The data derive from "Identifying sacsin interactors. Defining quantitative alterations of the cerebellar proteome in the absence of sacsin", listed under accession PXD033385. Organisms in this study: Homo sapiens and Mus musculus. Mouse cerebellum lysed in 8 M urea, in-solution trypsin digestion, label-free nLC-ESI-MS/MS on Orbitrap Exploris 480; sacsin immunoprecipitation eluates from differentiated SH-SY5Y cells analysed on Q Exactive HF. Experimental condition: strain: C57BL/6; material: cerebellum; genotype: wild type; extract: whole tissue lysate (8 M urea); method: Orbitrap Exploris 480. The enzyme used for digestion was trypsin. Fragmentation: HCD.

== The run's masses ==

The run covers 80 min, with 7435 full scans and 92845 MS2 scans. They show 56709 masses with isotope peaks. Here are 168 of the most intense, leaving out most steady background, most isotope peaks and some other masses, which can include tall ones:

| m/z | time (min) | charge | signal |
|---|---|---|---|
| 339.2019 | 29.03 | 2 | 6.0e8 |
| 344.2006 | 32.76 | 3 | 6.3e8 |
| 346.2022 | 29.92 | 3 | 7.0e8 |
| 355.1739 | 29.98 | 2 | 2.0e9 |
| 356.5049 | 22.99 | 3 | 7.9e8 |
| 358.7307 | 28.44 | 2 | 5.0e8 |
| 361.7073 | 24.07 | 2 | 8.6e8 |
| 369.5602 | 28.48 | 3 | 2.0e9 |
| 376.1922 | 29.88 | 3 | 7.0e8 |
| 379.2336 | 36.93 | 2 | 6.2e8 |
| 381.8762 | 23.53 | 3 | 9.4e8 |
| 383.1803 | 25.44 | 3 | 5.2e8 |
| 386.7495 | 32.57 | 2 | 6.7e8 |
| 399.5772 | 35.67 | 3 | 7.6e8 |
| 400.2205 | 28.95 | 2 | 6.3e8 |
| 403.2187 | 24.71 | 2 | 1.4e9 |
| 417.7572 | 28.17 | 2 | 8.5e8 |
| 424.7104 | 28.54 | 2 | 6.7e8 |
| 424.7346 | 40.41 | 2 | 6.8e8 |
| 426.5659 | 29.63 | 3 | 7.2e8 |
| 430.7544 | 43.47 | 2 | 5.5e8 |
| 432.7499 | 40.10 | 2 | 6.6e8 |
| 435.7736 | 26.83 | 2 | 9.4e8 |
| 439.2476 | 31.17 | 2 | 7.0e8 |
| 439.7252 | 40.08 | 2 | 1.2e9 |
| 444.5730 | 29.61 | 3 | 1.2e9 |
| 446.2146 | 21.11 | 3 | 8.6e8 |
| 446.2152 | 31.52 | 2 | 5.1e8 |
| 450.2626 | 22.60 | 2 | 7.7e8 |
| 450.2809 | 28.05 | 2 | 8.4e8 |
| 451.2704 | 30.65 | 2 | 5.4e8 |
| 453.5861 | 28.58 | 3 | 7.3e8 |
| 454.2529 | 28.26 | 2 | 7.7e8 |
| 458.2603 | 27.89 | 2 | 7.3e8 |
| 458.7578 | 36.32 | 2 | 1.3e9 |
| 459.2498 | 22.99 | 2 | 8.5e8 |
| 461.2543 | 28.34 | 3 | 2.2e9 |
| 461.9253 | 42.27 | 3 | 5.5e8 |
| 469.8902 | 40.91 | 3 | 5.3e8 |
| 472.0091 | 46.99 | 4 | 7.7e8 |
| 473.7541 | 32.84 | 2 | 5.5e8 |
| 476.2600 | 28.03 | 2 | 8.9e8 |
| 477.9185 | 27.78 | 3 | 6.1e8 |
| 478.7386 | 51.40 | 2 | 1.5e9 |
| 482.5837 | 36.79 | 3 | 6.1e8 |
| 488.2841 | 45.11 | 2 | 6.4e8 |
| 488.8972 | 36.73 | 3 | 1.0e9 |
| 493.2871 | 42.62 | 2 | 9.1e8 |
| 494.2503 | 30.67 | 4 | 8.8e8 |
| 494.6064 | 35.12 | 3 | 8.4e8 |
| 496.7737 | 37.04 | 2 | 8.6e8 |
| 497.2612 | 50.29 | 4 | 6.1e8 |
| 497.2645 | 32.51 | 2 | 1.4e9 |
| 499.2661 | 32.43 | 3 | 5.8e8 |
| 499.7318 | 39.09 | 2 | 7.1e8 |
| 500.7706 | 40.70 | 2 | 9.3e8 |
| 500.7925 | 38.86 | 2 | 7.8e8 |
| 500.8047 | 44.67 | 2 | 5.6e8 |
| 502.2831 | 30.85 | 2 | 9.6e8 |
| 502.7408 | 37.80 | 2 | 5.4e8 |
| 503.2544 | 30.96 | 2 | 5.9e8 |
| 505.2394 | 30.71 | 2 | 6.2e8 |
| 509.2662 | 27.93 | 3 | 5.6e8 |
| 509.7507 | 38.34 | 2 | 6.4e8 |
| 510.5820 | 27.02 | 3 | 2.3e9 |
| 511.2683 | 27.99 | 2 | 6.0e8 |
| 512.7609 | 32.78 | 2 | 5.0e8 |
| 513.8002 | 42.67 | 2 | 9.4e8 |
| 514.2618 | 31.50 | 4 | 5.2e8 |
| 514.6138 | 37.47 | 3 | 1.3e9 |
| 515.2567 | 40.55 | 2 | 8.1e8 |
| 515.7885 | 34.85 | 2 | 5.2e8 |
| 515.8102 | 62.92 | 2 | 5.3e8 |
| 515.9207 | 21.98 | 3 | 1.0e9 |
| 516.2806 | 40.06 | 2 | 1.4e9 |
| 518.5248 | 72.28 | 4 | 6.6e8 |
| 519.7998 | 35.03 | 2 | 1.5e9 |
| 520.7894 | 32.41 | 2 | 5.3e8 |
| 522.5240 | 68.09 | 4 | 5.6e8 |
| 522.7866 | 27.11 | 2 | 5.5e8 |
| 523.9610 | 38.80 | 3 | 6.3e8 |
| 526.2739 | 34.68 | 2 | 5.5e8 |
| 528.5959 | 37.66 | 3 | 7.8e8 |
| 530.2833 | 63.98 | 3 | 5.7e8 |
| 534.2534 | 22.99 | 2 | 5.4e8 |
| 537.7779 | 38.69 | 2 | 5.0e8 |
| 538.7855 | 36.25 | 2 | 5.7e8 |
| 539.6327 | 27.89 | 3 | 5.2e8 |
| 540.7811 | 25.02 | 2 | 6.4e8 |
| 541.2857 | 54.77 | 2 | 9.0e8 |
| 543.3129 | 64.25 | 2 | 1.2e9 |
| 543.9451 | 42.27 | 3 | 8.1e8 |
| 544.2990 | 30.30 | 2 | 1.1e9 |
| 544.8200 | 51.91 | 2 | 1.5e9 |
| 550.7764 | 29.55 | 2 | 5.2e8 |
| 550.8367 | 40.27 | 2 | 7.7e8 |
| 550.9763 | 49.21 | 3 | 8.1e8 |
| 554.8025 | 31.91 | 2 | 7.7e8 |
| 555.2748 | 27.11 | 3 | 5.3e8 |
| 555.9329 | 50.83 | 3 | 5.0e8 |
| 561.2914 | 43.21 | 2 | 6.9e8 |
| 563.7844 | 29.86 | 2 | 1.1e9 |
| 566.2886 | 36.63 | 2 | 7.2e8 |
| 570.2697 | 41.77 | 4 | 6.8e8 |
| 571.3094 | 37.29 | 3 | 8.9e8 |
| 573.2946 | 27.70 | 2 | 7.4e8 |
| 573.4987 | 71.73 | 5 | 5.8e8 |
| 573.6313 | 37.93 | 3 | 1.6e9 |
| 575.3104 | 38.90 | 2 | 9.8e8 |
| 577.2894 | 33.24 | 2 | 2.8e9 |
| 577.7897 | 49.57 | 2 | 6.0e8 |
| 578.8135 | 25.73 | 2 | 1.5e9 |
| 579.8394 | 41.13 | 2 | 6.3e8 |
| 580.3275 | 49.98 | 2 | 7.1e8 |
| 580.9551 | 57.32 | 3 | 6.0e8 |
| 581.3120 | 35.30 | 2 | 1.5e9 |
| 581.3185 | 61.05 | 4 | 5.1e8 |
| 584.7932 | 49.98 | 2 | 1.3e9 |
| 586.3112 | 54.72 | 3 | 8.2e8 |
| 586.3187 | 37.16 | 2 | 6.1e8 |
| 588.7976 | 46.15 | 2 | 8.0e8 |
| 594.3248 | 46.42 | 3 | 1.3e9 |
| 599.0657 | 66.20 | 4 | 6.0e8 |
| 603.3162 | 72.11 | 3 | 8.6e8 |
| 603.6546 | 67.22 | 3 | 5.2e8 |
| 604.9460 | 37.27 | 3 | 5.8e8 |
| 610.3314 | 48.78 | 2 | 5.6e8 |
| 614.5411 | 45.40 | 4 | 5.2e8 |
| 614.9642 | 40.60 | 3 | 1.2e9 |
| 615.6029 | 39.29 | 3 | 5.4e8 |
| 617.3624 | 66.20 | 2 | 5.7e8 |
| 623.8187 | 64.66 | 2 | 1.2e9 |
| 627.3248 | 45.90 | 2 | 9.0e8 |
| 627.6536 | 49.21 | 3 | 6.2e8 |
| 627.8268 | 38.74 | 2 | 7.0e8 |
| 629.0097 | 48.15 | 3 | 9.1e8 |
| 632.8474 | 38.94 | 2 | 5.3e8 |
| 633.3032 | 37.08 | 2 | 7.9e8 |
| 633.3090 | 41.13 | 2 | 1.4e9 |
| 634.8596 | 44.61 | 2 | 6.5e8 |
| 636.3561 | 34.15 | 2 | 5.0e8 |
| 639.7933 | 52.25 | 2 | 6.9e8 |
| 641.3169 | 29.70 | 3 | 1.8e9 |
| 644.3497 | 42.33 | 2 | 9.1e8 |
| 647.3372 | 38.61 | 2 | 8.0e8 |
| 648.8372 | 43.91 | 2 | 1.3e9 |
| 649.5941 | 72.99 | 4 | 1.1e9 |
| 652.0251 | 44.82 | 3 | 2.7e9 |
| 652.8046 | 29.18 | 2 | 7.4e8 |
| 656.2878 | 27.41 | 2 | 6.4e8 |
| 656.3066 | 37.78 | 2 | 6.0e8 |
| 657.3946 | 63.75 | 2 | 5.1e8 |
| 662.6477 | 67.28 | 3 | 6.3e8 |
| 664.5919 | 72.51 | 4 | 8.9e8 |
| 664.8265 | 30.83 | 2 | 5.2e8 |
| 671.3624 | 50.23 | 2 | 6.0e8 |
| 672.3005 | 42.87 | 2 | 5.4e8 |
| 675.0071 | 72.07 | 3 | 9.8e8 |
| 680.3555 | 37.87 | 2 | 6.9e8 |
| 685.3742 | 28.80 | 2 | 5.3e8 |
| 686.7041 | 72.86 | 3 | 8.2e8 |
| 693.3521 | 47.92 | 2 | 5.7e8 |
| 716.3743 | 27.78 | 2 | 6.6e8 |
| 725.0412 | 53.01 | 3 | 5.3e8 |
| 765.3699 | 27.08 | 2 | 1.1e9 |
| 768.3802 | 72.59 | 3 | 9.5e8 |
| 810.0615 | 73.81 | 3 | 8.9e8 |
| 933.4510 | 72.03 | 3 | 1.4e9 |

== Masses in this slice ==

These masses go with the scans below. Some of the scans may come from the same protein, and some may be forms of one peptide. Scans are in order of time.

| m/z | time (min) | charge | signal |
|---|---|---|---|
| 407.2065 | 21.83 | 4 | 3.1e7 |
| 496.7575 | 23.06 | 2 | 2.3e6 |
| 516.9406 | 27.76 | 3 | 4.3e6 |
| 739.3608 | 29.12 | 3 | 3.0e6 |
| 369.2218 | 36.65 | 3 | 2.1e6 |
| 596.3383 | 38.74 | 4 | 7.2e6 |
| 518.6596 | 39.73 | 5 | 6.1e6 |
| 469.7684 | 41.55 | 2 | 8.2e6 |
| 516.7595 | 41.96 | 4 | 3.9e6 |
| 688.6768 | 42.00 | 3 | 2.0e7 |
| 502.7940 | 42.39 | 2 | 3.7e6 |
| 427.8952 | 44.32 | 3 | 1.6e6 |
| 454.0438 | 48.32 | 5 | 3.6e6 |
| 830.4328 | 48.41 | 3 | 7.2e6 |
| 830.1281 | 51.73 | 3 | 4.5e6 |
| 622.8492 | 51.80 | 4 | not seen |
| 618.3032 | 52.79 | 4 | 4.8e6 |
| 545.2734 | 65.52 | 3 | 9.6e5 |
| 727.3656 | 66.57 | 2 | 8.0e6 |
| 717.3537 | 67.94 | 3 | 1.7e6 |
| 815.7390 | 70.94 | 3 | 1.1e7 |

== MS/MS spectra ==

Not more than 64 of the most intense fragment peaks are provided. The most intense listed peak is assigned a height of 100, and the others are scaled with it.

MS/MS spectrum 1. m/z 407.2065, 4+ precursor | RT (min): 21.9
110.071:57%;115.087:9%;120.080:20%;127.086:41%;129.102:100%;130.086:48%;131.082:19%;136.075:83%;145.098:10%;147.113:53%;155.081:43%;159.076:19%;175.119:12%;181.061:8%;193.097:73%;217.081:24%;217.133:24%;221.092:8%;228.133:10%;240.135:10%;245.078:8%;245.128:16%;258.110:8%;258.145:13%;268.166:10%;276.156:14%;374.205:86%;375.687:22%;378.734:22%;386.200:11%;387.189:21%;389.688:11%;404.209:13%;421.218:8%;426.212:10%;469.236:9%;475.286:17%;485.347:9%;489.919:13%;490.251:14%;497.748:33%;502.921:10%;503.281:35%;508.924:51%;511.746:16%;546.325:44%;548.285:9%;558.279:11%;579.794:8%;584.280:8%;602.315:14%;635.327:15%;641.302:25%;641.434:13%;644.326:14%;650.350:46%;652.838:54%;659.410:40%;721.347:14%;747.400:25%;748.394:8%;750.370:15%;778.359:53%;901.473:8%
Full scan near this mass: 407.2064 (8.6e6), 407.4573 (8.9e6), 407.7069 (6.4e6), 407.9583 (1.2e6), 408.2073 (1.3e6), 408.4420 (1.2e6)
Top hit: TGYTYRHPFVQEK, probability 99%
Source protein: Beta-adducin (Add2, Q9QYB8)
Interpreted peaks: {"H immonium": 110.071, "F immonium": 120.080, "y1-H2O": 129.102, "y1-NH3": 130.086, "a2": 131.082, "Y immonium": 136.075, "y1": 147.113, "b2": 159.076, "int(GY-CO)": 193.097, "int(PF-CO)": 217.133, "int(GY)": 221.092, "int(VQ)": 228.133, "int(PF)": 245.128, "int(QE)": 258.110, "y2-H2O": 258.145, "y2": 276.156, "y6 2+": 374.205, "y3-H2O": 386.200, "y3-NH3": 387.189, "y3": 404.209, "int(TYR)": 421.218, "y11 3+": 489.919, "y11 3+ M+1": 490.251, "y4": 503.281, "y12 3+": 508.924, "int(TYRH)": 558.279, "int(YTYR)": 584.280, "y9 2+": 602.315, "y10-NH3 2+": 644.326, "y5": 650.350, "y10 2+": 652.838, "y6": 747.400}

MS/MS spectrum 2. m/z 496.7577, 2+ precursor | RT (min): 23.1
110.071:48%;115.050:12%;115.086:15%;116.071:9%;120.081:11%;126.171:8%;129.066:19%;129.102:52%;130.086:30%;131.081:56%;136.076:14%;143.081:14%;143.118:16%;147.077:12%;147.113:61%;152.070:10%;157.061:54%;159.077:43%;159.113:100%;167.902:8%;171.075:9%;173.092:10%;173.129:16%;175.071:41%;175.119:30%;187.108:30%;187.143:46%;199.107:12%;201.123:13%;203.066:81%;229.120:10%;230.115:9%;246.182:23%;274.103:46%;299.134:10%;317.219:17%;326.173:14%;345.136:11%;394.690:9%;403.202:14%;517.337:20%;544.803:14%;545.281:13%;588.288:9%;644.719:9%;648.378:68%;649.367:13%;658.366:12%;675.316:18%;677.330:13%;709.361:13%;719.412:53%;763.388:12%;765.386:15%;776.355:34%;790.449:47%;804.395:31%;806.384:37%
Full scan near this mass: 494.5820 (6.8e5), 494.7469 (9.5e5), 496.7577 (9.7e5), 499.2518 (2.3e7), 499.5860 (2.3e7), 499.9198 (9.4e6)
Top hit: SDAAMTVAVK, probability 99%
Source protein: Mast/stem cell growth factor receptor Kit (Kit, P05532)
Interpreted peaks: {"y1-H2O": 129.102, "y1-NH3": 130.086, "y1": 147.113, "a2": 175.071, "b2": 203.066, "y2": 246.182, "b3": 274.103, "y3": 317.219, "b4": 345.136, "int(AMTV)": 403.202, "y5": 517.337, "y6": 648.378, "y7": 719.412, "y8": 790.449}

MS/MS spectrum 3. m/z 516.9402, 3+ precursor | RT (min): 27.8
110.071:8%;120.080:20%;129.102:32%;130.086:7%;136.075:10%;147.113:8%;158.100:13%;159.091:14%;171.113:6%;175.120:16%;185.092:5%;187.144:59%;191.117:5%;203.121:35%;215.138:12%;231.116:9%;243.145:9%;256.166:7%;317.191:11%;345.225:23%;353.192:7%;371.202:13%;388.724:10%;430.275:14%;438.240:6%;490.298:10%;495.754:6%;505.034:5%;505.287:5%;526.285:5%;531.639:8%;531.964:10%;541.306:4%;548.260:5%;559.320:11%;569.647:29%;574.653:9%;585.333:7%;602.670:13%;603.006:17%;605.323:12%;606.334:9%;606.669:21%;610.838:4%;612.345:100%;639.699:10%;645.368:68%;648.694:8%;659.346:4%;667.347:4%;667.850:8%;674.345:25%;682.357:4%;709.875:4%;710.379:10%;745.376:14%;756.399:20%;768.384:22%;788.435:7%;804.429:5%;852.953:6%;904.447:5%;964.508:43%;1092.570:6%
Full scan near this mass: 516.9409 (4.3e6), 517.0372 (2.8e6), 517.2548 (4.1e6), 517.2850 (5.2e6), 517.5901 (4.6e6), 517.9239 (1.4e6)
Top hit: SKRPTSFADELAAR, probability 90%
Source protein: WASH complex subunit 2 (Washc2, Q6PGL7)
Interpreted peaks: {"F immonium": 120.080, "y1": 175.120, "y3": 317.191, "y4": 430.275, "b8 2+": 438.240, "b9 2+": 495.754, "y5-H2O": 541.306, "y5": 559.320, "y12 2+": 667.347, "y6": 674.345, "y7": 745.376, "b7": 804.429}

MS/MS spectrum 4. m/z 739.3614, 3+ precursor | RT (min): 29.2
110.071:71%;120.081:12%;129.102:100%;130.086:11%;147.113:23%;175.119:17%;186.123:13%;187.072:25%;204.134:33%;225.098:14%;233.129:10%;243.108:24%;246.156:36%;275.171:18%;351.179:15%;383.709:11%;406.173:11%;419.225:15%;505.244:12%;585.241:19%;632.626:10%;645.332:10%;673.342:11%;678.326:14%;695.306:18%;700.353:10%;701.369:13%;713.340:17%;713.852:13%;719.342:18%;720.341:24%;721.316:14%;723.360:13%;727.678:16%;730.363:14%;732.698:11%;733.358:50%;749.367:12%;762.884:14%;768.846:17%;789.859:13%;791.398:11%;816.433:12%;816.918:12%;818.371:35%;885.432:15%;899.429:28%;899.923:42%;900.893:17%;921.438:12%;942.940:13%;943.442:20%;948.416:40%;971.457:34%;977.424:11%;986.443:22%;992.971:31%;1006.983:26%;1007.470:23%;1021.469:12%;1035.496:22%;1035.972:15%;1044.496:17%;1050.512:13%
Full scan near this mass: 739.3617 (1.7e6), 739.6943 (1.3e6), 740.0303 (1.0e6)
Top hit: QMARDERN(-17.03)QSIIVSGESGAGK, probability 15% / Q(-17.03)MARDERNQSIIVSGESGAGK, probability 15% / QMARDERNQ(-17.03)SIIVSGESGAGK, probability 10% / anything else, probability 60%
Source protein: Unconventional myosin-Va (Myo5a, Q99104), if the peptide is right
Interpreted peaks (best match): {"y1-H2O": 129.102, "y1-NH3": 130.086, "y1": 147.113, "y2-H2O": 186.123, "y2": 204.134, "y3": 275.171, "y5": 419.225, "b5-NH3": 585.241, "b12 2+": 713.340, "parent-H2O 3+": 733.358, "b13 2+": 762.884, "y9": 791.398, "b16 2+": 899.429, "b16 2+ M+1": 899.923, "b17 2+": 942.940, "b17 2+ M+1": 943.442, "b18 2+": 971.457, "b19 2+": 1006.983, "b20 2+": 1035.496, "y20 2+": 1044.496}

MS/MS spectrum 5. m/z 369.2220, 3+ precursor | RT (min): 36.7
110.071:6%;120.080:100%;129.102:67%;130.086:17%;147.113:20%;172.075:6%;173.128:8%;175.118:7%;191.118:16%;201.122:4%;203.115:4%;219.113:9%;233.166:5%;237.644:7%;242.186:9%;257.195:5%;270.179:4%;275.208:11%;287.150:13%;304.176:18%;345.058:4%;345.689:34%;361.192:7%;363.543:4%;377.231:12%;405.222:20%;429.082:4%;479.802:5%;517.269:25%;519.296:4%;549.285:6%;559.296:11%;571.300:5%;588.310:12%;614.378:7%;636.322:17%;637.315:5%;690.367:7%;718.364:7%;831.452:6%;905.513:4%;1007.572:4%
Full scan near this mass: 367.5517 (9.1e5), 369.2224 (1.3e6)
Top hit: FRTPS(-18.01)FLKK, probability 80% / anything else, probability 20%
Source protein: Beta-adducin (Add2, Q9QYB8) (or a close relative), if the peptide is right
Interpreted peaks: {"F immonium": 120.080, "y1-H2O": 129.102, "y1-NH3": 130.086, "y1": 147.113, "b3 2+": 203.115, "int(LK)": 242.186, "y2-H2O": 257.195, "y2": 275.208, "b2-NH3": 287.150, "b2": 304.176, "parent-NH3 3+": 363.543, "a3": 377.231, "b3": 405.222, "y8 2+": 479.802, "b5": 571.300, "a6": 690.367, "b6": 718.364, "b7": 831.452}

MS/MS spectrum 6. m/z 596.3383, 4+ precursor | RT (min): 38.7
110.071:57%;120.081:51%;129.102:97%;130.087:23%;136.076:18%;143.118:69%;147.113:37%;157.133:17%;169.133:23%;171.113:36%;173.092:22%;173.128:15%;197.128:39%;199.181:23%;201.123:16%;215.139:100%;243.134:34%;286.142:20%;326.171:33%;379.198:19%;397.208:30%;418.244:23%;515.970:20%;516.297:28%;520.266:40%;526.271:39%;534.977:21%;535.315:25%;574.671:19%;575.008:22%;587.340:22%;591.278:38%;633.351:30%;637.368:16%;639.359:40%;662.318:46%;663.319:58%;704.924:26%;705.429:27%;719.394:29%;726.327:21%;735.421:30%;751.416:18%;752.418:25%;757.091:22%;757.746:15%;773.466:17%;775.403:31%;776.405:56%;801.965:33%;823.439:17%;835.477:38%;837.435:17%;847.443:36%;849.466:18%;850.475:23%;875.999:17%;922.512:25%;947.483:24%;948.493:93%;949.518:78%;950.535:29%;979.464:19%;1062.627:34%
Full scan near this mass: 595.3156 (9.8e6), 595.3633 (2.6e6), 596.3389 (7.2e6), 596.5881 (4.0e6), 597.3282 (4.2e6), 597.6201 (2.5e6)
Top hit: LINRPIIVFRGEHGFIGC(+57.02)RK, probability 90%
Source protein: Fascin (Fscn1, Q61553)
Interpreted peaks: {"H immonium": 110.071, "F immonium": 120.081, "y1-H2O": 129.102, "y1-NH3": 130.087, "y1": 147.113, "a2": 199.181, "b13 3+": 515.970, "y4": 520.266, "b14 3+": 534.977, "b14 3+ M+1": 535.315, "y5": 633.351, "b12 2+": 704.924, "b12 2+ M+1": 705.429, "y18 3+": 719.394, "y19 3+": 757.091, "b14 2+": 801.965, "y7": 837.435}

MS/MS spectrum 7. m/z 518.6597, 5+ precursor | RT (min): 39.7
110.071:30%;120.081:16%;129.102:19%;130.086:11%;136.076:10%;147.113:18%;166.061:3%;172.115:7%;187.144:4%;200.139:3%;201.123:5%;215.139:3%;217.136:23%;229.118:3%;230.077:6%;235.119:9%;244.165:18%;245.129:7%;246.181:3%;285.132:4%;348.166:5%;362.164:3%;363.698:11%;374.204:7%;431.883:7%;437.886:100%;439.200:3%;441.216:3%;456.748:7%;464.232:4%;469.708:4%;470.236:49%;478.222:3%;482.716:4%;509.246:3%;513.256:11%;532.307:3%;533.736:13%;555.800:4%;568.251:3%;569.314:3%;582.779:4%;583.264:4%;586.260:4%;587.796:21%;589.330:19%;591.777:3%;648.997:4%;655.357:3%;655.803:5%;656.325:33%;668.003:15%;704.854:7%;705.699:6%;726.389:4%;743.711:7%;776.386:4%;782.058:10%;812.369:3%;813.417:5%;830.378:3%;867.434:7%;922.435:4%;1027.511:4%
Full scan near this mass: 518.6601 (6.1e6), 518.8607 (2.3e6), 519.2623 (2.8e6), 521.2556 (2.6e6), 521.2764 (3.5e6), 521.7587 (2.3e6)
Top hit: MLDNLGYRTGYTYRHPFVQEK selected as M+1, probability 90%
Source protein: Beta-adducin (Add2, Q9QYB8)
Interpreted peaks: {"H immonium": 110.071, "F immonium": 120.081, "y1-H2O": 129.102, "y1-NH3": 130.086, "Y immonium": 136.076, "y1": 147.113, "a2": 217.136, "b2": 245.129, "y6 2+": 374.204, "y15 3+": 648.997, "y16 3+": 668.003, "y17 3+": 705.699, "y18 3+": 743.711, "y19 3+": 782.058, "y13 2+": 813.417, "y7-NH3": 867.434}

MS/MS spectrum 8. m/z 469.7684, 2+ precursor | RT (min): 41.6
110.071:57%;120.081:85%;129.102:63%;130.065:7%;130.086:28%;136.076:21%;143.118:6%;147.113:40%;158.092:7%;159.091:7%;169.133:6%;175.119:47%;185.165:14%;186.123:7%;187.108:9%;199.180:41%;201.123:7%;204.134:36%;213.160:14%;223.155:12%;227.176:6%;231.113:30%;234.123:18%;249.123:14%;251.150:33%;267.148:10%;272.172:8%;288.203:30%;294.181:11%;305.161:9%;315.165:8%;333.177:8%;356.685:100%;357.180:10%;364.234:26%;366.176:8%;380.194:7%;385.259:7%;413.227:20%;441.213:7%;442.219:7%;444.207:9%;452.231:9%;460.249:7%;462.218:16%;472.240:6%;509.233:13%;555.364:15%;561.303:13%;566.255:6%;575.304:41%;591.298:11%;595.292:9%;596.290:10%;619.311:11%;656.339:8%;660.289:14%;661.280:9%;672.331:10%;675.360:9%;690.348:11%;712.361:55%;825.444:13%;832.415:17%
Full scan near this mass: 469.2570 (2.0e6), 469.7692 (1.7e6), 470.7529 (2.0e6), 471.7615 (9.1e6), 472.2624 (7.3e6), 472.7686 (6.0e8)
Top hit: LLHLEEGK, probability 99%
Source protein: Unconventional myosin-Va (Myo5a, Q99104)
Interpreted peaks: {"H immonium": 110.071, "y1-H2O": 129.102, "y1-NH3": 130.086, "y1": 147.113, "y2-H2O": 186.123, "y2-NH3": 187.108, "a2": 199.180, "y2": 204.134, "int(LH-CO)": 223.155, "b2": 227.176, "int(LH)": 251.150, "y3-H2O": 315.165, "y3": 333.177, "y6 2+": 356.685, "b3": 364.234, "int(HLE)": 380.194, "y7 2+": 413.227, "y4-H2O": 444.207, "y4": 462.218, "int(HLEE)": 509.233, "y5": 575.304, "y6": 712.361, "y7": 825.444}

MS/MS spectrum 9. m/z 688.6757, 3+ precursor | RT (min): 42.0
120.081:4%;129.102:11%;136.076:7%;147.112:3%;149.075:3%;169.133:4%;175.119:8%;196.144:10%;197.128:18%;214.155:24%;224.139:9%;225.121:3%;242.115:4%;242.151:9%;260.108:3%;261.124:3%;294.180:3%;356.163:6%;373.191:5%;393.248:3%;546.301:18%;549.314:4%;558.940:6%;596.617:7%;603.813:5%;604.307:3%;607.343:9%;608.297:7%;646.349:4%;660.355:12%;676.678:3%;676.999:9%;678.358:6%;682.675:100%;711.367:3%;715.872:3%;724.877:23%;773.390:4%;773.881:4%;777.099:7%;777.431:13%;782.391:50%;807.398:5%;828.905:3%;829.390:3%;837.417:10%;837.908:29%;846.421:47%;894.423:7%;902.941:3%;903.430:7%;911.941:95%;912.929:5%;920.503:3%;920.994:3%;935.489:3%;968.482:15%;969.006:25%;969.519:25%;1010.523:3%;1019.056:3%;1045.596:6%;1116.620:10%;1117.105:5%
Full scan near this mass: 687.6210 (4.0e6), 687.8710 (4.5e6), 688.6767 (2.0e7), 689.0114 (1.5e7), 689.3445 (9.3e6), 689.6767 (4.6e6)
Top hit: QLMQDELDRKEEQVFR, probability 99%
Source protein: Unconventional myosin-Va (Myo5a, Q99104)
Interpreted peaks: {"F immonium": 120.081, "y1": 175.119, "a2": 214.155, "b2-H2O": 224.139, "b2-NH3": 225.121, "b2": 242.151, "int(MQ)": 260.108, "b3-NH3": 356.163, "b3": 373.191, "y8 2+": 546.301, "y4": 549.314, "y9 2+": 603.813, "y14 3+": 608.297, "y10 2+": 660.355, "y5": 678.358, "parent-H2O 3+": 682.675, "y11-H2O 2+": 715.872, "y11 2+": 724.877, "y12-H2O 2+": 773.390, "y12-NH3 2+": 773.881, "y12 2+": 782.391, "y6": 807.398, "y13-H2O 2+": 837.417, "y13-NH3 2+": 837.908, "y13 2+": 846.421, "y14-H2O 2+": 902.941, "y14-NH3 2+": 903.430, "y14 2+": 911.941, "y7": 935.489, "y15 2+": 968.482}

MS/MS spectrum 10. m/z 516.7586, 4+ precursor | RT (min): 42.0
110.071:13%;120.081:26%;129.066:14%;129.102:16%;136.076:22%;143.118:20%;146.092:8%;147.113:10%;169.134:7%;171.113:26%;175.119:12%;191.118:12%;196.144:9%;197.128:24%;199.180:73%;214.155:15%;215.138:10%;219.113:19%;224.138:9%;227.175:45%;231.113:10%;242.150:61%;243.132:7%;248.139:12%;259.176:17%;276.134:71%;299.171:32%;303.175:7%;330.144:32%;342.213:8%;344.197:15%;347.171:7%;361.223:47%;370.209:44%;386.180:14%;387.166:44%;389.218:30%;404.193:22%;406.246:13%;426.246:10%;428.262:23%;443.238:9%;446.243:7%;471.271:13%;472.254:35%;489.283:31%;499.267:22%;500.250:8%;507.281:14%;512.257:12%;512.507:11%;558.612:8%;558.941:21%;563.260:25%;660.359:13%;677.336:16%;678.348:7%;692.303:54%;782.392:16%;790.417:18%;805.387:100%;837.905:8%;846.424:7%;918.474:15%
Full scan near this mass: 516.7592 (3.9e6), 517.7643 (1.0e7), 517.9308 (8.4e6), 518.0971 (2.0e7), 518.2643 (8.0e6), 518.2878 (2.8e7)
Same neutral mass as scan 9, in a different charge state and at about the same time. The peaks in common include scan 9's b2, y1, y10 2+, y12 2+ and y13 2+.
Top hit: QLMQDELDRKEEQVFR, probability 90%
Source protein: Unconventional myosin-Va (Myo5a, Q99104)
Interpreted peaks: {"F immonium": 120.081, "y1": 175.119, "a2": 214.155, "b2-H2O": 224.138, "b2": 242.150, "parent-H2O 4+": 512.257, "parent-NH3 4+": 512.507, "y10 2+": 660.359, "y12 2+": 782.392, "y13-NH3 2+": 837.905, "y13 2+": 846.424, "y7-NH3": 918.474}

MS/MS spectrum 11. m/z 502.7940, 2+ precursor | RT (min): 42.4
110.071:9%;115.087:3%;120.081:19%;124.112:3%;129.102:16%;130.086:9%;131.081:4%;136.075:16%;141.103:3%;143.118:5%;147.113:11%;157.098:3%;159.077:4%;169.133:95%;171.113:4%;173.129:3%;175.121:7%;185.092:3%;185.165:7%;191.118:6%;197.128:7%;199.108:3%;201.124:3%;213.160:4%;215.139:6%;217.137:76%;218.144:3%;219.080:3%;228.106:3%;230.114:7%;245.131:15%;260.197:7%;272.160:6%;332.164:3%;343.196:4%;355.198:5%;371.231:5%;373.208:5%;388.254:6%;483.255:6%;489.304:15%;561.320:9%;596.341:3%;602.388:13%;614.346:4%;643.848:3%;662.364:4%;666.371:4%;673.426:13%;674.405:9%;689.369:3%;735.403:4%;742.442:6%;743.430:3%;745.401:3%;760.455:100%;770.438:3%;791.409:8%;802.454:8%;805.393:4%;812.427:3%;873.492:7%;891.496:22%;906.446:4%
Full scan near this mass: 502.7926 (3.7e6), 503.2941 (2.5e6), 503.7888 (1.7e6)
Top hit: LMSALTQLK, probability 99%
Source protein: Disabled homolog 2-interacting protein (Dab2ip, Q3UHC7)
Interpreted peaks: {"y1-H2O": 129.102, "y1-NH3": 130.086, "int(SA-CO)": 131.081, "y1": 147.113, "int(SA)": 159.077, "int(LT-H2O)": 197.128, "int(LT)": 215.139, "a2": 217.137, "int(MS)": 219.080, "int(TQ)": 230.114, "b2": 245.131, "y2": 260.197, "int(SAL)": 272.160, "b3": 332.164, "int(LTQ)": 343.196, "y3-NH3": 371.231, "int(SALT)": 373.208, "y3": 388.254, "y4": 489.304, "y5": 602.388, "y6": 673.426, "y7-H2O": 742.442, "y7-NH3": 743.430, "y7": 760.455, "y8-H2O": 873.492, "y8": 891.496}

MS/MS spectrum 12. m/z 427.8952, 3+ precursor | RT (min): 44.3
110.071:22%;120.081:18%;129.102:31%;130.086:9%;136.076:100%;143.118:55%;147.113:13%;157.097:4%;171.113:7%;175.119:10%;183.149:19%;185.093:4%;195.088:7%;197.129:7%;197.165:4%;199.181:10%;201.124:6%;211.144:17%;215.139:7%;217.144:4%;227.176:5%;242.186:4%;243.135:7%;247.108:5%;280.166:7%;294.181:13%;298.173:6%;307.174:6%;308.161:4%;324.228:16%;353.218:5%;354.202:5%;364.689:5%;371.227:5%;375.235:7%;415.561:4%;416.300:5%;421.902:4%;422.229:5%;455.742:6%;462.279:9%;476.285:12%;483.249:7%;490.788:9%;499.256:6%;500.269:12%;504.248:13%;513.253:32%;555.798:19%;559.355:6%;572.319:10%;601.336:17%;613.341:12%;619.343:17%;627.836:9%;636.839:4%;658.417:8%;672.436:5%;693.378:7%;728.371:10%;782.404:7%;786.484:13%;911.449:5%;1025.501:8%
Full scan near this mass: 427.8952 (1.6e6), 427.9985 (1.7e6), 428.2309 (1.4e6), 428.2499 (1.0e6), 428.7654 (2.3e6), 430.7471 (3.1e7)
Top hit: KLEEYET(-18.01)LFK, probability 65% / KLEEYE(-18.01)TLFK, probability 25%
Source protein: Disabled homolog 2-interacting protein (Dab2ip, Q3UHC7)
Interpreted peaks (best match): {"F immonium": 120.081, "y1-H2O": 129.102, "y1-NH3": 130.086, "Y immonium": 136.076, "y1": 147.113, "b2": 242.186, "y2": 294.181, "b3-H2O": 353.218, "b3-NH3": 354.202, "b3": 371.227, "b4-NH3": 483.249, "b4": 500.269, "y5-H2O": 601.336, "y5": 619.343, "y6": 782.404, "y7": 911.449}

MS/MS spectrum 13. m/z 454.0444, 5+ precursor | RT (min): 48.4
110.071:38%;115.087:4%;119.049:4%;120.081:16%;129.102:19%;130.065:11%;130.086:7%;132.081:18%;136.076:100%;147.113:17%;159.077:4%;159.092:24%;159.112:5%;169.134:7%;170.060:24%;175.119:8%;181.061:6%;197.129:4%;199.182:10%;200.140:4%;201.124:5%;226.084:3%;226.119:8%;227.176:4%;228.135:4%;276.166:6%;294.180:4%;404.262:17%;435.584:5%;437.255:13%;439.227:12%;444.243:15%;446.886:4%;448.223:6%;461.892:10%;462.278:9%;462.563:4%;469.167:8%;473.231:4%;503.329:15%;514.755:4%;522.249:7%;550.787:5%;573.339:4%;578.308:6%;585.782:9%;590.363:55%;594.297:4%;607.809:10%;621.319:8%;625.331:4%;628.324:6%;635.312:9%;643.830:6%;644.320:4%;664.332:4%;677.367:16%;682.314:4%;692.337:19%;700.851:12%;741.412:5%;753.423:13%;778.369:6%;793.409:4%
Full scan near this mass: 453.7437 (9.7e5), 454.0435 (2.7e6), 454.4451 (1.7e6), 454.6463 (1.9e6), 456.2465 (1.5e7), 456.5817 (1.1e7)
Top hit: WSVHIAMHPQVNIYSVTRK, probability 99%
Source protein: Fascin (Fscn1, Q61553)
Interpreted peaks: {"H immonium": 110.071, "y1-H2O": 129.102, "y1-NH3": 130.086, "Y immonium": 136.076, "y1": 147.113, "W immonium": 159.092, "int(QV-CO)": 200.140, "int(VT)": 201.124, "int(PQ)": 226.119, "int(QV)": 228.135, "y3": 404.262, "y11 3+": 435.584, "y4": 503.329, "y5-NH3": 573.339, "b10-NH3 2+": 585.782, "y5": 590.363, "b10 2+": 594.297, "b11-NH3 2+": 635.312, "b11 2+": 643.830, "b12-NH3 2+": 692.337, "b12 2+": 700.851, "y6": 753.423}

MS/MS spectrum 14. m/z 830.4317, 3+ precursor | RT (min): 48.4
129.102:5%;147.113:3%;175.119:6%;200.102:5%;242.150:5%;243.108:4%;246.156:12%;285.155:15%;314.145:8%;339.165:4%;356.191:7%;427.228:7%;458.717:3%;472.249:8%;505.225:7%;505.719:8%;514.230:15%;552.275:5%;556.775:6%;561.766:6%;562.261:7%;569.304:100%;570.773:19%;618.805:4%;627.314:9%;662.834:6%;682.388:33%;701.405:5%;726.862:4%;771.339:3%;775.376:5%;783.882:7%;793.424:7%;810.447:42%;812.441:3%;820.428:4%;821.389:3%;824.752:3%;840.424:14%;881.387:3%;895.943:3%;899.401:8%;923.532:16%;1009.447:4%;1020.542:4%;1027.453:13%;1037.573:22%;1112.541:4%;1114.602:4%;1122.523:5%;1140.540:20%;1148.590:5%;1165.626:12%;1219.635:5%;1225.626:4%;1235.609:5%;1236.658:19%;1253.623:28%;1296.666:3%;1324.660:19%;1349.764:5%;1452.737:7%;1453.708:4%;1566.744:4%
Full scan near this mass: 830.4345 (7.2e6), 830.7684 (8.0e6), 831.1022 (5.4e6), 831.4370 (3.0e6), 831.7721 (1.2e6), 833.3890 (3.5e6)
Top hit: EENNRQQQLLAQNLQLPPEAR, probability 99%
Source protein: Unconventional myosin-Va (Myo5a, Q99104)
Interpreted peaks: {"y1": 175.119, "int(AQ)": 200.102, "int(QL)": 242.150, "int(QN)": 243.108, "y2": 246.156, "y5 2+": 285.155, "int(AQN)": 314.145, "int(QNL)": 356.191, "int(LAQN)": 427.228, "y4": 472.249, "b8-H2O 2+": 505.225, "b8-NH3 2+": 505.719, "b8 2+": 514.230, "y5-NH3": 552.275, "b9-H2O 2+": 561.766, "b9-NH3 2+": 562.261, "y5": 569.304, "b9 2+": 570.773, "b10-NH3 2+": 618.805, "b10 2+": 627.314, "b11 2+": 662.834, "y6": 682.388, "b12 2+": 726.862, "b6": 771.339, "b13-NH3 2+": 775.376, "b13 2+": 783.882, "y7-NH3": 793.424, "y7": 810.447, "parent-NH3 3+": 824.752, "b14 2+": 840.424, "b7-H2O": 881.387, "b15-NH3 2+": 895.943, "b7": 899.401, "y8": 923.532, "b8-H2O": 1009.447, "y9-NH3": 1020.542, "b8": 1027.453, "y9": 1037.573, "a9": 1112.541, "b9-H2O": 1122.523, "b9": 1140.540, "y10": 1165.626, "y11-NH3": 1219.635, "a10": 1225.626, "b10-H2O": 1235.609, "y11": 1236.658, "b10": 1253.623, "a11": 1296.666, "b11": 1324.660, "y12": 1349.764}

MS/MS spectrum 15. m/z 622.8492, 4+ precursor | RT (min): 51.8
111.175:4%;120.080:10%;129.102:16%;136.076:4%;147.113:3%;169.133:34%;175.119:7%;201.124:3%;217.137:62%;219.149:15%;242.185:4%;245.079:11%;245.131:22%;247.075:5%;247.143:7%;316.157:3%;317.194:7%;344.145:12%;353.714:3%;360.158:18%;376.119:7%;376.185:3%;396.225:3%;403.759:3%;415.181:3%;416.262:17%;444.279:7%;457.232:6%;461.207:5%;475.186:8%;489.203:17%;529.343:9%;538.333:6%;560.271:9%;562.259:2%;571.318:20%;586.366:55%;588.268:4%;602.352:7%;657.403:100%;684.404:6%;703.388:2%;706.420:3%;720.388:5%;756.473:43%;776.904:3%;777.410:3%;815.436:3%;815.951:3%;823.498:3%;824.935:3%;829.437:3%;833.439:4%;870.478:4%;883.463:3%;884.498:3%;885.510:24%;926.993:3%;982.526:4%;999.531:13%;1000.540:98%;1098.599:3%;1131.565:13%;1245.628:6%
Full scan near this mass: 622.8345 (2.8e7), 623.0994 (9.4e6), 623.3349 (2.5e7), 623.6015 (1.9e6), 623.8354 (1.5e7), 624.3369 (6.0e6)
Top hit: KIPAGAVSVLLGHPDVSGSTSAPSLK, probability 90%
Source protein: WASH complex subunit 2 (Washc2, Q6PGL7)
Interpreted peaks: {"y1-H2O": 129.102, "y1": 147.113, "b2": 242.185, "b8-H2O 2+": 353.714, "y4": 444.279, "b6": 538.333, "y6": 602.352, "y7": 703.388, "b8-H2O": 706.420, "y16 2+": 776.904, "y16 2+ M+1": 777.410, "b9": 823.498, "y17-NH3 2+": 824.935, "y9-H2O": 829.437, "y17 2+": 833.439, "b19-H2O 2+": 884.498, "y12-NH3": 1131.565, "y13": 1245.628}
Probable co-eluting peptide: LMDEVAGIVAAR [z=2] - y1 175.119, b2 245.131, y3 317.194, b3 360.158, y4 416.262, b4 489.203, y5 529.343, y6 586.366, b5 588.268, y7 657.403, y8 756.473, y9 885.510, y10 1000.540

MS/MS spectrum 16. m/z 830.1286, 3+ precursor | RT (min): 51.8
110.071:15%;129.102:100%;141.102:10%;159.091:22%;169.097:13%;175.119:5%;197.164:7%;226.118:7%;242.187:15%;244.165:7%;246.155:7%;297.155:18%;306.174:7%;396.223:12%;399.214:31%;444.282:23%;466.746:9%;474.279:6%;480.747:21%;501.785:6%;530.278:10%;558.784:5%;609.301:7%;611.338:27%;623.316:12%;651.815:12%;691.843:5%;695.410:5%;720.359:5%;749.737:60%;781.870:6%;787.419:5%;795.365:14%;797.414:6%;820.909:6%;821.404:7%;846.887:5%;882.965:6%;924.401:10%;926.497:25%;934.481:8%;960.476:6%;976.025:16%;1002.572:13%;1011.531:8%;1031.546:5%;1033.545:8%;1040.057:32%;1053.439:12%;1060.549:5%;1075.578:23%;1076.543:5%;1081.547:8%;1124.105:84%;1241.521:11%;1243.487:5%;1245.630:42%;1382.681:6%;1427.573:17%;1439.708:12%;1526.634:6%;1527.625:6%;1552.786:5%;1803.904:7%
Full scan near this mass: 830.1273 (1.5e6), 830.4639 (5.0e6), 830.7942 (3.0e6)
The same neutral mass as scan 15, at another charge and at about the same time. Recurring here: scan 15's b2, y4 and y13.
Top hit: KIPAGAVSVLLGHPDVSGSTSAPSLK, probability 99%
Source protein: WASH complex subunit 2 (Washc2, Q6PGL7)
Interpreted peaks: {"H immonium": 110.071, "y1-H2O": 129.102, "int(PAG)": 226.118, "b2": 242.187, "int(PAGA)": 297.155, "int(PAGAV)": 396.223, "y4": 444.282, "y13 2+": 623.316, "y14 2+": 691.843, "y15 2+": 720.359, "y24 3+": 749.737, "y18 2+": 882.965, "y19 2+": 926.497, "y10": 934.481, "y20 2+": 976.025, "y21 2+": 1011.531, "y22-NH3 2+": 1031.546, "y11": 1033.545, "y22 2+": 1040.057, "y23 2+": 1075.578, "y24 2+": 1124.105, "y13": 1245.630, "y14": 1382.681, "y15": 1439.708, "y16": 1552.786}

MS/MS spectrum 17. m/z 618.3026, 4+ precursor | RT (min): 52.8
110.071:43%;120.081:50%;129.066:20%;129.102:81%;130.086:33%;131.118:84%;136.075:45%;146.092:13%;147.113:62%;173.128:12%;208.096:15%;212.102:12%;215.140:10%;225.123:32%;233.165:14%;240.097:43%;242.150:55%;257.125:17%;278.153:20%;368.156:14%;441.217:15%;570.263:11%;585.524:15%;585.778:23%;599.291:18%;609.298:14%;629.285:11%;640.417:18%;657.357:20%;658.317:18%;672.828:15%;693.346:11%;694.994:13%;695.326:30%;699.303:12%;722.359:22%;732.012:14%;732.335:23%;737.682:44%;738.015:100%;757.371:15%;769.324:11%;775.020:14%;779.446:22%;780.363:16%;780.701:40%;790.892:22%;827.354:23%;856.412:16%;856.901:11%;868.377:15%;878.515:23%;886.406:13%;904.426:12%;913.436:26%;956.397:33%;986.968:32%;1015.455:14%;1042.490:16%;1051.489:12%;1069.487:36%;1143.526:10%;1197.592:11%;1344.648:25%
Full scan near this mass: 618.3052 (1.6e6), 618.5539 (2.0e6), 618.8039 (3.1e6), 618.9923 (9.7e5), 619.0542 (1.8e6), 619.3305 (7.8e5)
Top hit: LQQQFNMHVFKLEQEEYMK, probability 99%
Source protein: Unconventional myosin-Va (Myo5a, Q99104) (or a close relative)
Interpreted peaks: {"H immonium": 110.071, "F immonium": 120.081, "y1-H2O": 129.102, "y1-NH3": 130.086, "Y immonium": 136.075, "y1": 147.113, "b2-NH3": 225.123, "b2": 242.150, "int(QQ)": 257.125, "y2": 278.153, "y3": 441.217, "y4": 570.263, "y9 2+": 599.291, "y14 3+": 609.298, "y15 3+": 658.317, "y10 2+": 672.828, "y5": 699.303, "y11 2+": 722.359, "y12 2+": 790.892, "y6": 827.354, "y13 2+": 856.412, "y14-H2O 2+": 904.426, "y14 2+": 913.436, "y7": 956.397, "y15 2+": 986.968, "y16-NH3 2+": 1042.490, "y8-H2O": 1051.489, "y8": 1069.487, "y9": 1197.592, "y10": 1344.648}

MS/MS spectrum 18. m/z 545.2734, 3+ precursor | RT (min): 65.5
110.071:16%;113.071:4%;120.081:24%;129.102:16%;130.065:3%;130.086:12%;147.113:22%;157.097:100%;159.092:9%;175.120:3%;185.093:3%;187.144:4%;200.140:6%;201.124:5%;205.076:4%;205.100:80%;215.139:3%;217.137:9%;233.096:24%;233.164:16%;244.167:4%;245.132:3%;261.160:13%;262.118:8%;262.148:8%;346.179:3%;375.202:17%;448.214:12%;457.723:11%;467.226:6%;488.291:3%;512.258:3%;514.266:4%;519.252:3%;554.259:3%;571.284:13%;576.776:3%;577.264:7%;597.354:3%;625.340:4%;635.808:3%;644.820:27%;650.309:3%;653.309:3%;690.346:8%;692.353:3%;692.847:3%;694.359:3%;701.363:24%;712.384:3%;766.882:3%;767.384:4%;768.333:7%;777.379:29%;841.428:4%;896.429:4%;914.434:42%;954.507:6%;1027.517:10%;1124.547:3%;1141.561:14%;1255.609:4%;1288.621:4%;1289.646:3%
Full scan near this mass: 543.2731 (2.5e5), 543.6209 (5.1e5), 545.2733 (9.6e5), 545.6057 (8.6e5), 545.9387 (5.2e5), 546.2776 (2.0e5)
Top hit: TMLFNIHSLEWDK, probability 99%
Source protein: Glycerol kinase (Gk, Q64516) (or a close relative)
Interpreted peaks: {"H immonium": 110.071, "F immonium": 120.081, "y1-H2O": 129.102, "y1-NH3": 130.086, "y1": 147.113, "W immonium": 159.092, "int(SL)": 201.124, "a2": 205.100, "int(ML-CO)": 217.137, "b2": 233.096, "int(LF-CO)": 233.164, "int(ML)": 245.132, "int(LF)": 261.160, "int(FN)": 262.118, "b3": 346.179, "int(LFN)": 375.202, "y3": 448.214, "y7 2+": 457.723, "int(HSLE)": 467.226, "int(FNIH)": 512.258, "y8 2+": 514.266, "y9 2+": 571.284, "y4": 577.264, "y10-H2O 2+": 635.808, "y10 2+": 644.820, "y5": 690.346, "y11-H2O 2+": 692.353, "y11-NH3 2+": 692.847, "y11 2+": 701.363, "y12 2+": 766.882, "y12 2+ M+1": 767.384, "y6": 777.379, "y7-H2O": 896.429, "y7": 914.434, "y8": 1027.517, "y9-NH3": 1124.547, "y9": 1141.561, "y10": 1288.621}

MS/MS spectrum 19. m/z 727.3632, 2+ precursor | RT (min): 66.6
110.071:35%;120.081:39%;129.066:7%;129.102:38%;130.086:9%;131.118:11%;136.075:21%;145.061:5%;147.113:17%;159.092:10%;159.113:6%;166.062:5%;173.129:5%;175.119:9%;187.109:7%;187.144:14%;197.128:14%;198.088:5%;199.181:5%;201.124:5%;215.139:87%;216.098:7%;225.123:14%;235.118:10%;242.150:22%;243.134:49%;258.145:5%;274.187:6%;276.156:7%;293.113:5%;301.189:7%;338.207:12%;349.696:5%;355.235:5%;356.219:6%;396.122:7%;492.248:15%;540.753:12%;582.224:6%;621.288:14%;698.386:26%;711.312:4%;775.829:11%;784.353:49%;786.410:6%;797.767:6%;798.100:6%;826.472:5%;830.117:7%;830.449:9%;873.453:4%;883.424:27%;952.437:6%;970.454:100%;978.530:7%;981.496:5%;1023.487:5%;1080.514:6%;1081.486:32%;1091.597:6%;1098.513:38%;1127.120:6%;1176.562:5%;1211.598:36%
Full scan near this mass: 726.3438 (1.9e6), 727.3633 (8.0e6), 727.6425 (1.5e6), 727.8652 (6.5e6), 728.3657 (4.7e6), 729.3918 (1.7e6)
Top hit: EILQSVYECIEK, probability 99%
Source protein: Glycerol kinase (Gk, Q64516)
Interpreted peaks: {"y1-H2O": 129.102, "y1-NH3": 130.086, "Y immonium": 136.075, "y1": 147.113, "int(SV-CO)": 159.113, "int(SV)": 187.109, "int(QS-H2O)": 198.088, "a2": 215.139, "int(QS)": 216.098, "b2-H2O": 225.123, "int(LQ)": 242.150, "b2": 243.134, "y2-H2O": 258.145, "y2": 276.156, "int(YE)": 293.113, "b3-H2O": 338.207, "int(ILQ)": 355.235, "b3": 356.219, "int(YEC)": 396.122, "y4": 492.248, "y9-H2O 2+": 540.753, "y5": 621.288, "y6": 784.353, "y7": 883.424, "y8-H2O": 952.437, "y8": 970.454, "y9-NH3": 1081.486, "y9": 1098.513, "y10": 1211.598}

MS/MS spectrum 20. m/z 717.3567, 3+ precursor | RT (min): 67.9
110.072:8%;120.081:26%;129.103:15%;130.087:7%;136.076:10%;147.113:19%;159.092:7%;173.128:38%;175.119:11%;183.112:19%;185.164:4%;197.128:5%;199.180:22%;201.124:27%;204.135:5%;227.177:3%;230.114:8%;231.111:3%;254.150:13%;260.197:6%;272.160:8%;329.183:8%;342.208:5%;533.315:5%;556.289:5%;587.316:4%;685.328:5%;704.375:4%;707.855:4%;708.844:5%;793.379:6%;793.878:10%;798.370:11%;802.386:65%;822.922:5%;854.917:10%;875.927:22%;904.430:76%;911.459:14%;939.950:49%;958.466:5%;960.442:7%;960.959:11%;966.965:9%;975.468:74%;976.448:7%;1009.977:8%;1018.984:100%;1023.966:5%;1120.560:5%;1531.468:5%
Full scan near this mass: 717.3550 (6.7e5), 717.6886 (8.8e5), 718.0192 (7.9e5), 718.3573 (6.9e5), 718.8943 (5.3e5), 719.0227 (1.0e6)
Top hit: ISAAGFPSRWTYQEFFSR, probability 90%
Source protein: Unconventional myosin-Va (Myo5a, Q99104)
Interpreted peaks: {"F immonium": 120.081, "Y immonium": 136.076, "W immonium": 159.092, "a2": 173.128, "y1": 175.119, "b2-H2O": 183.112, "b2": 201.124, "int(SAA)": 230.114, "b3-H2O": 254.150, "b3": 272.160, "y4": 556.289, "y5": 685.328, "y12-H2O 2+": 793.379, "y12-NH3 2+": 793.878, "y12 2+": 802.386, "y13 2+": 875.927, "y14 2+": 904.430, "y15 2+": 939.950, "y16-NH3 2+": 966.965, "y16 2+": 975.468, "y7": 976.448, "y17-H2O 2+": 1009.977, "y17 2+": 1018.984}

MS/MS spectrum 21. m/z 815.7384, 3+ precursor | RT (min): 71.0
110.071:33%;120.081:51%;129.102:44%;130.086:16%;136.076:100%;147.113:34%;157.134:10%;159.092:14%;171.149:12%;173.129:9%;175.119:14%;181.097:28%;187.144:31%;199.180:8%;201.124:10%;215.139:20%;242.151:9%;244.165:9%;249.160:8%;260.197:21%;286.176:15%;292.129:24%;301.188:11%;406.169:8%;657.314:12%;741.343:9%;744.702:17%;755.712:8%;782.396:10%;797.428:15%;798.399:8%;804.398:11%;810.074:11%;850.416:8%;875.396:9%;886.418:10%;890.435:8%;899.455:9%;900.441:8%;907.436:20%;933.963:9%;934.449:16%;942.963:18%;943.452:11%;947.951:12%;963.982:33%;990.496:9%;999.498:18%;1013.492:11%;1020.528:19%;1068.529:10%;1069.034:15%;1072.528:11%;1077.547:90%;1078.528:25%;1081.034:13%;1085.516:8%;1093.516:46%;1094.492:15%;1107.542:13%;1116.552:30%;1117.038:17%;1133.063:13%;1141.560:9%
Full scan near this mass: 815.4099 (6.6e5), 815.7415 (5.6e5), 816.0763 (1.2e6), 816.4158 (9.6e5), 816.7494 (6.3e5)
Top hit: YQNLLNEFSRLEERYDDLK, probability 90%
Source protein: Unconventional myosin-Va (Myo5a, Q99104)
Interpreted peaks: {"F immonium": 120.081, "y1-H2O": 129.102, "y1-NH3": 130.086, "Y immonium": 136.076, "y1": 147.113, "y2": 260.197, "b2": 292.129, "b3": 406.169, "parent-NH3 3+": 810.074, "y13 2+": 850.416, "y14 2+": 907.436, "y15 2+": 963.982, "y16 2+": 1020.528, "y17-H2O 2+": 1068.529, "y17-NH3 2+": 1069.034, "y17 2+": 1077.547, "b17 2+": 1093.516, "y18-NH3 2+": 1133.063, "y18 2+": 1141.560}

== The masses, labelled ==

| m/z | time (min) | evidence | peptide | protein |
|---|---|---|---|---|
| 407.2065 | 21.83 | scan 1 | TGYTYRHPFVQEK | Add2 |
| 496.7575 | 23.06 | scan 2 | SDAAMTVAVK | Kit |
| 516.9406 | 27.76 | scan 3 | SKRPTSFADELAAR | Washc2 |
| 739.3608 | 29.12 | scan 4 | QMARDERN(-17.03)QSIIVSGESGAGK (only a guess) | Myo5a, if the peptide is right |
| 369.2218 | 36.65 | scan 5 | FRTPS(-18.01)FLKK (uncertain) | Add2 (or a close relative), if the peptide is right |
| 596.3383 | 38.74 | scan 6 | LINRPIIVFRGEHGFIGC(+57.02)RK | Fscn1 |
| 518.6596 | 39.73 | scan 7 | MLDNLGYRTGYTYRHPFVQEK selected as M+1 | Add2 |
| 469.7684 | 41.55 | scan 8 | LLHLEEGK | Myo5a |
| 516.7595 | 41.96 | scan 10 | QLMQDELDRKEEQVFR | Myo5a |
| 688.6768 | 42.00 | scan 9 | QLMQDELDRKEEQVFR | Myo5a |
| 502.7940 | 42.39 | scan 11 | LMSALTQLK | Dab2ip |
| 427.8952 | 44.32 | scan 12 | KLEEYET(-18.01)LFK (site uncertain) | Dab2ip |
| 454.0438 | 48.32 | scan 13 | WSVHIAMHPQVNIYSVTRK | Fscn1 |
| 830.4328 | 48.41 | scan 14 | EENNRQQQLLAQNLQLPPEAR | Myo5a |
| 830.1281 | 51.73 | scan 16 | KIPAGAVSVLLGHPDVSGSTSAPSLK | Washc2 |
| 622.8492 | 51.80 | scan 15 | KIPAGAVSVLLGHPDVSGSTSAPSLK | Washc2 |
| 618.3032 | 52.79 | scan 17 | LQQQFNMHVFKLEQEEYMK | Myo5a (or a close relative) |
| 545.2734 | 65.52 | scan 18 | TMLFNIHSLEWDK | Gk (or a close relative) |
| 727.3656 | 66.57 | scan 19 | EILQSVYECIEK | Gk |
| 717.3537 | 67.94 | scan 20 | ISAAGFPSRWTYQEFFSR | Myo5a |
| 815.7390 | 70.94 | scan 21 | YQNLLNEFSRLEERYDDLK | Myo5a |

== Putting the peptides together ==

- Scans 1 and 7: 2 peptides of Beta-adducin (Add2, Q9QYB8). These scans cover residues 371-391 of its 725 residues. Scan 5 may belong here too.
- Scans 3, 15 and 16: 2 peptides of WASH complex subunit 2 (Washc2, Q6PGL7). These scans cover residues 279-292 and 394-419 of its 1334 residues.
- Scans 6 and 13: 2 peptides of Fascin (Fscn1, Q61553). These scans cover residues 132-150 and 380-399 of its 493 residues.
- Scans 8, 9, 10, 14, 17, 20 and 21: 6 peptides of Unconventional myosin-Va (Myo5a, Q99104). These scans cover residues 39-46, 461-479, 692-709, 1078-1096, 1170-1185 and 1349-1369 of its 1853 residues. 1 of the peptides could also come from a close relative. Scan 4 may belong here too.
- Scans 11 and 12: 2 peptides of Disabled homolog 2-interacting protein (Dab2ip, Q3UHC7). These scans cover residues 1055-1064 and 1148-1156 of its 1189 residues.
- Scans 18 and 19: 2 peptides of Glycerol kinase (Gk, Q64516). These scans cover residues 59-70 and 205-217 of its 559 residues. 1 of the peptides could also come from a close relative.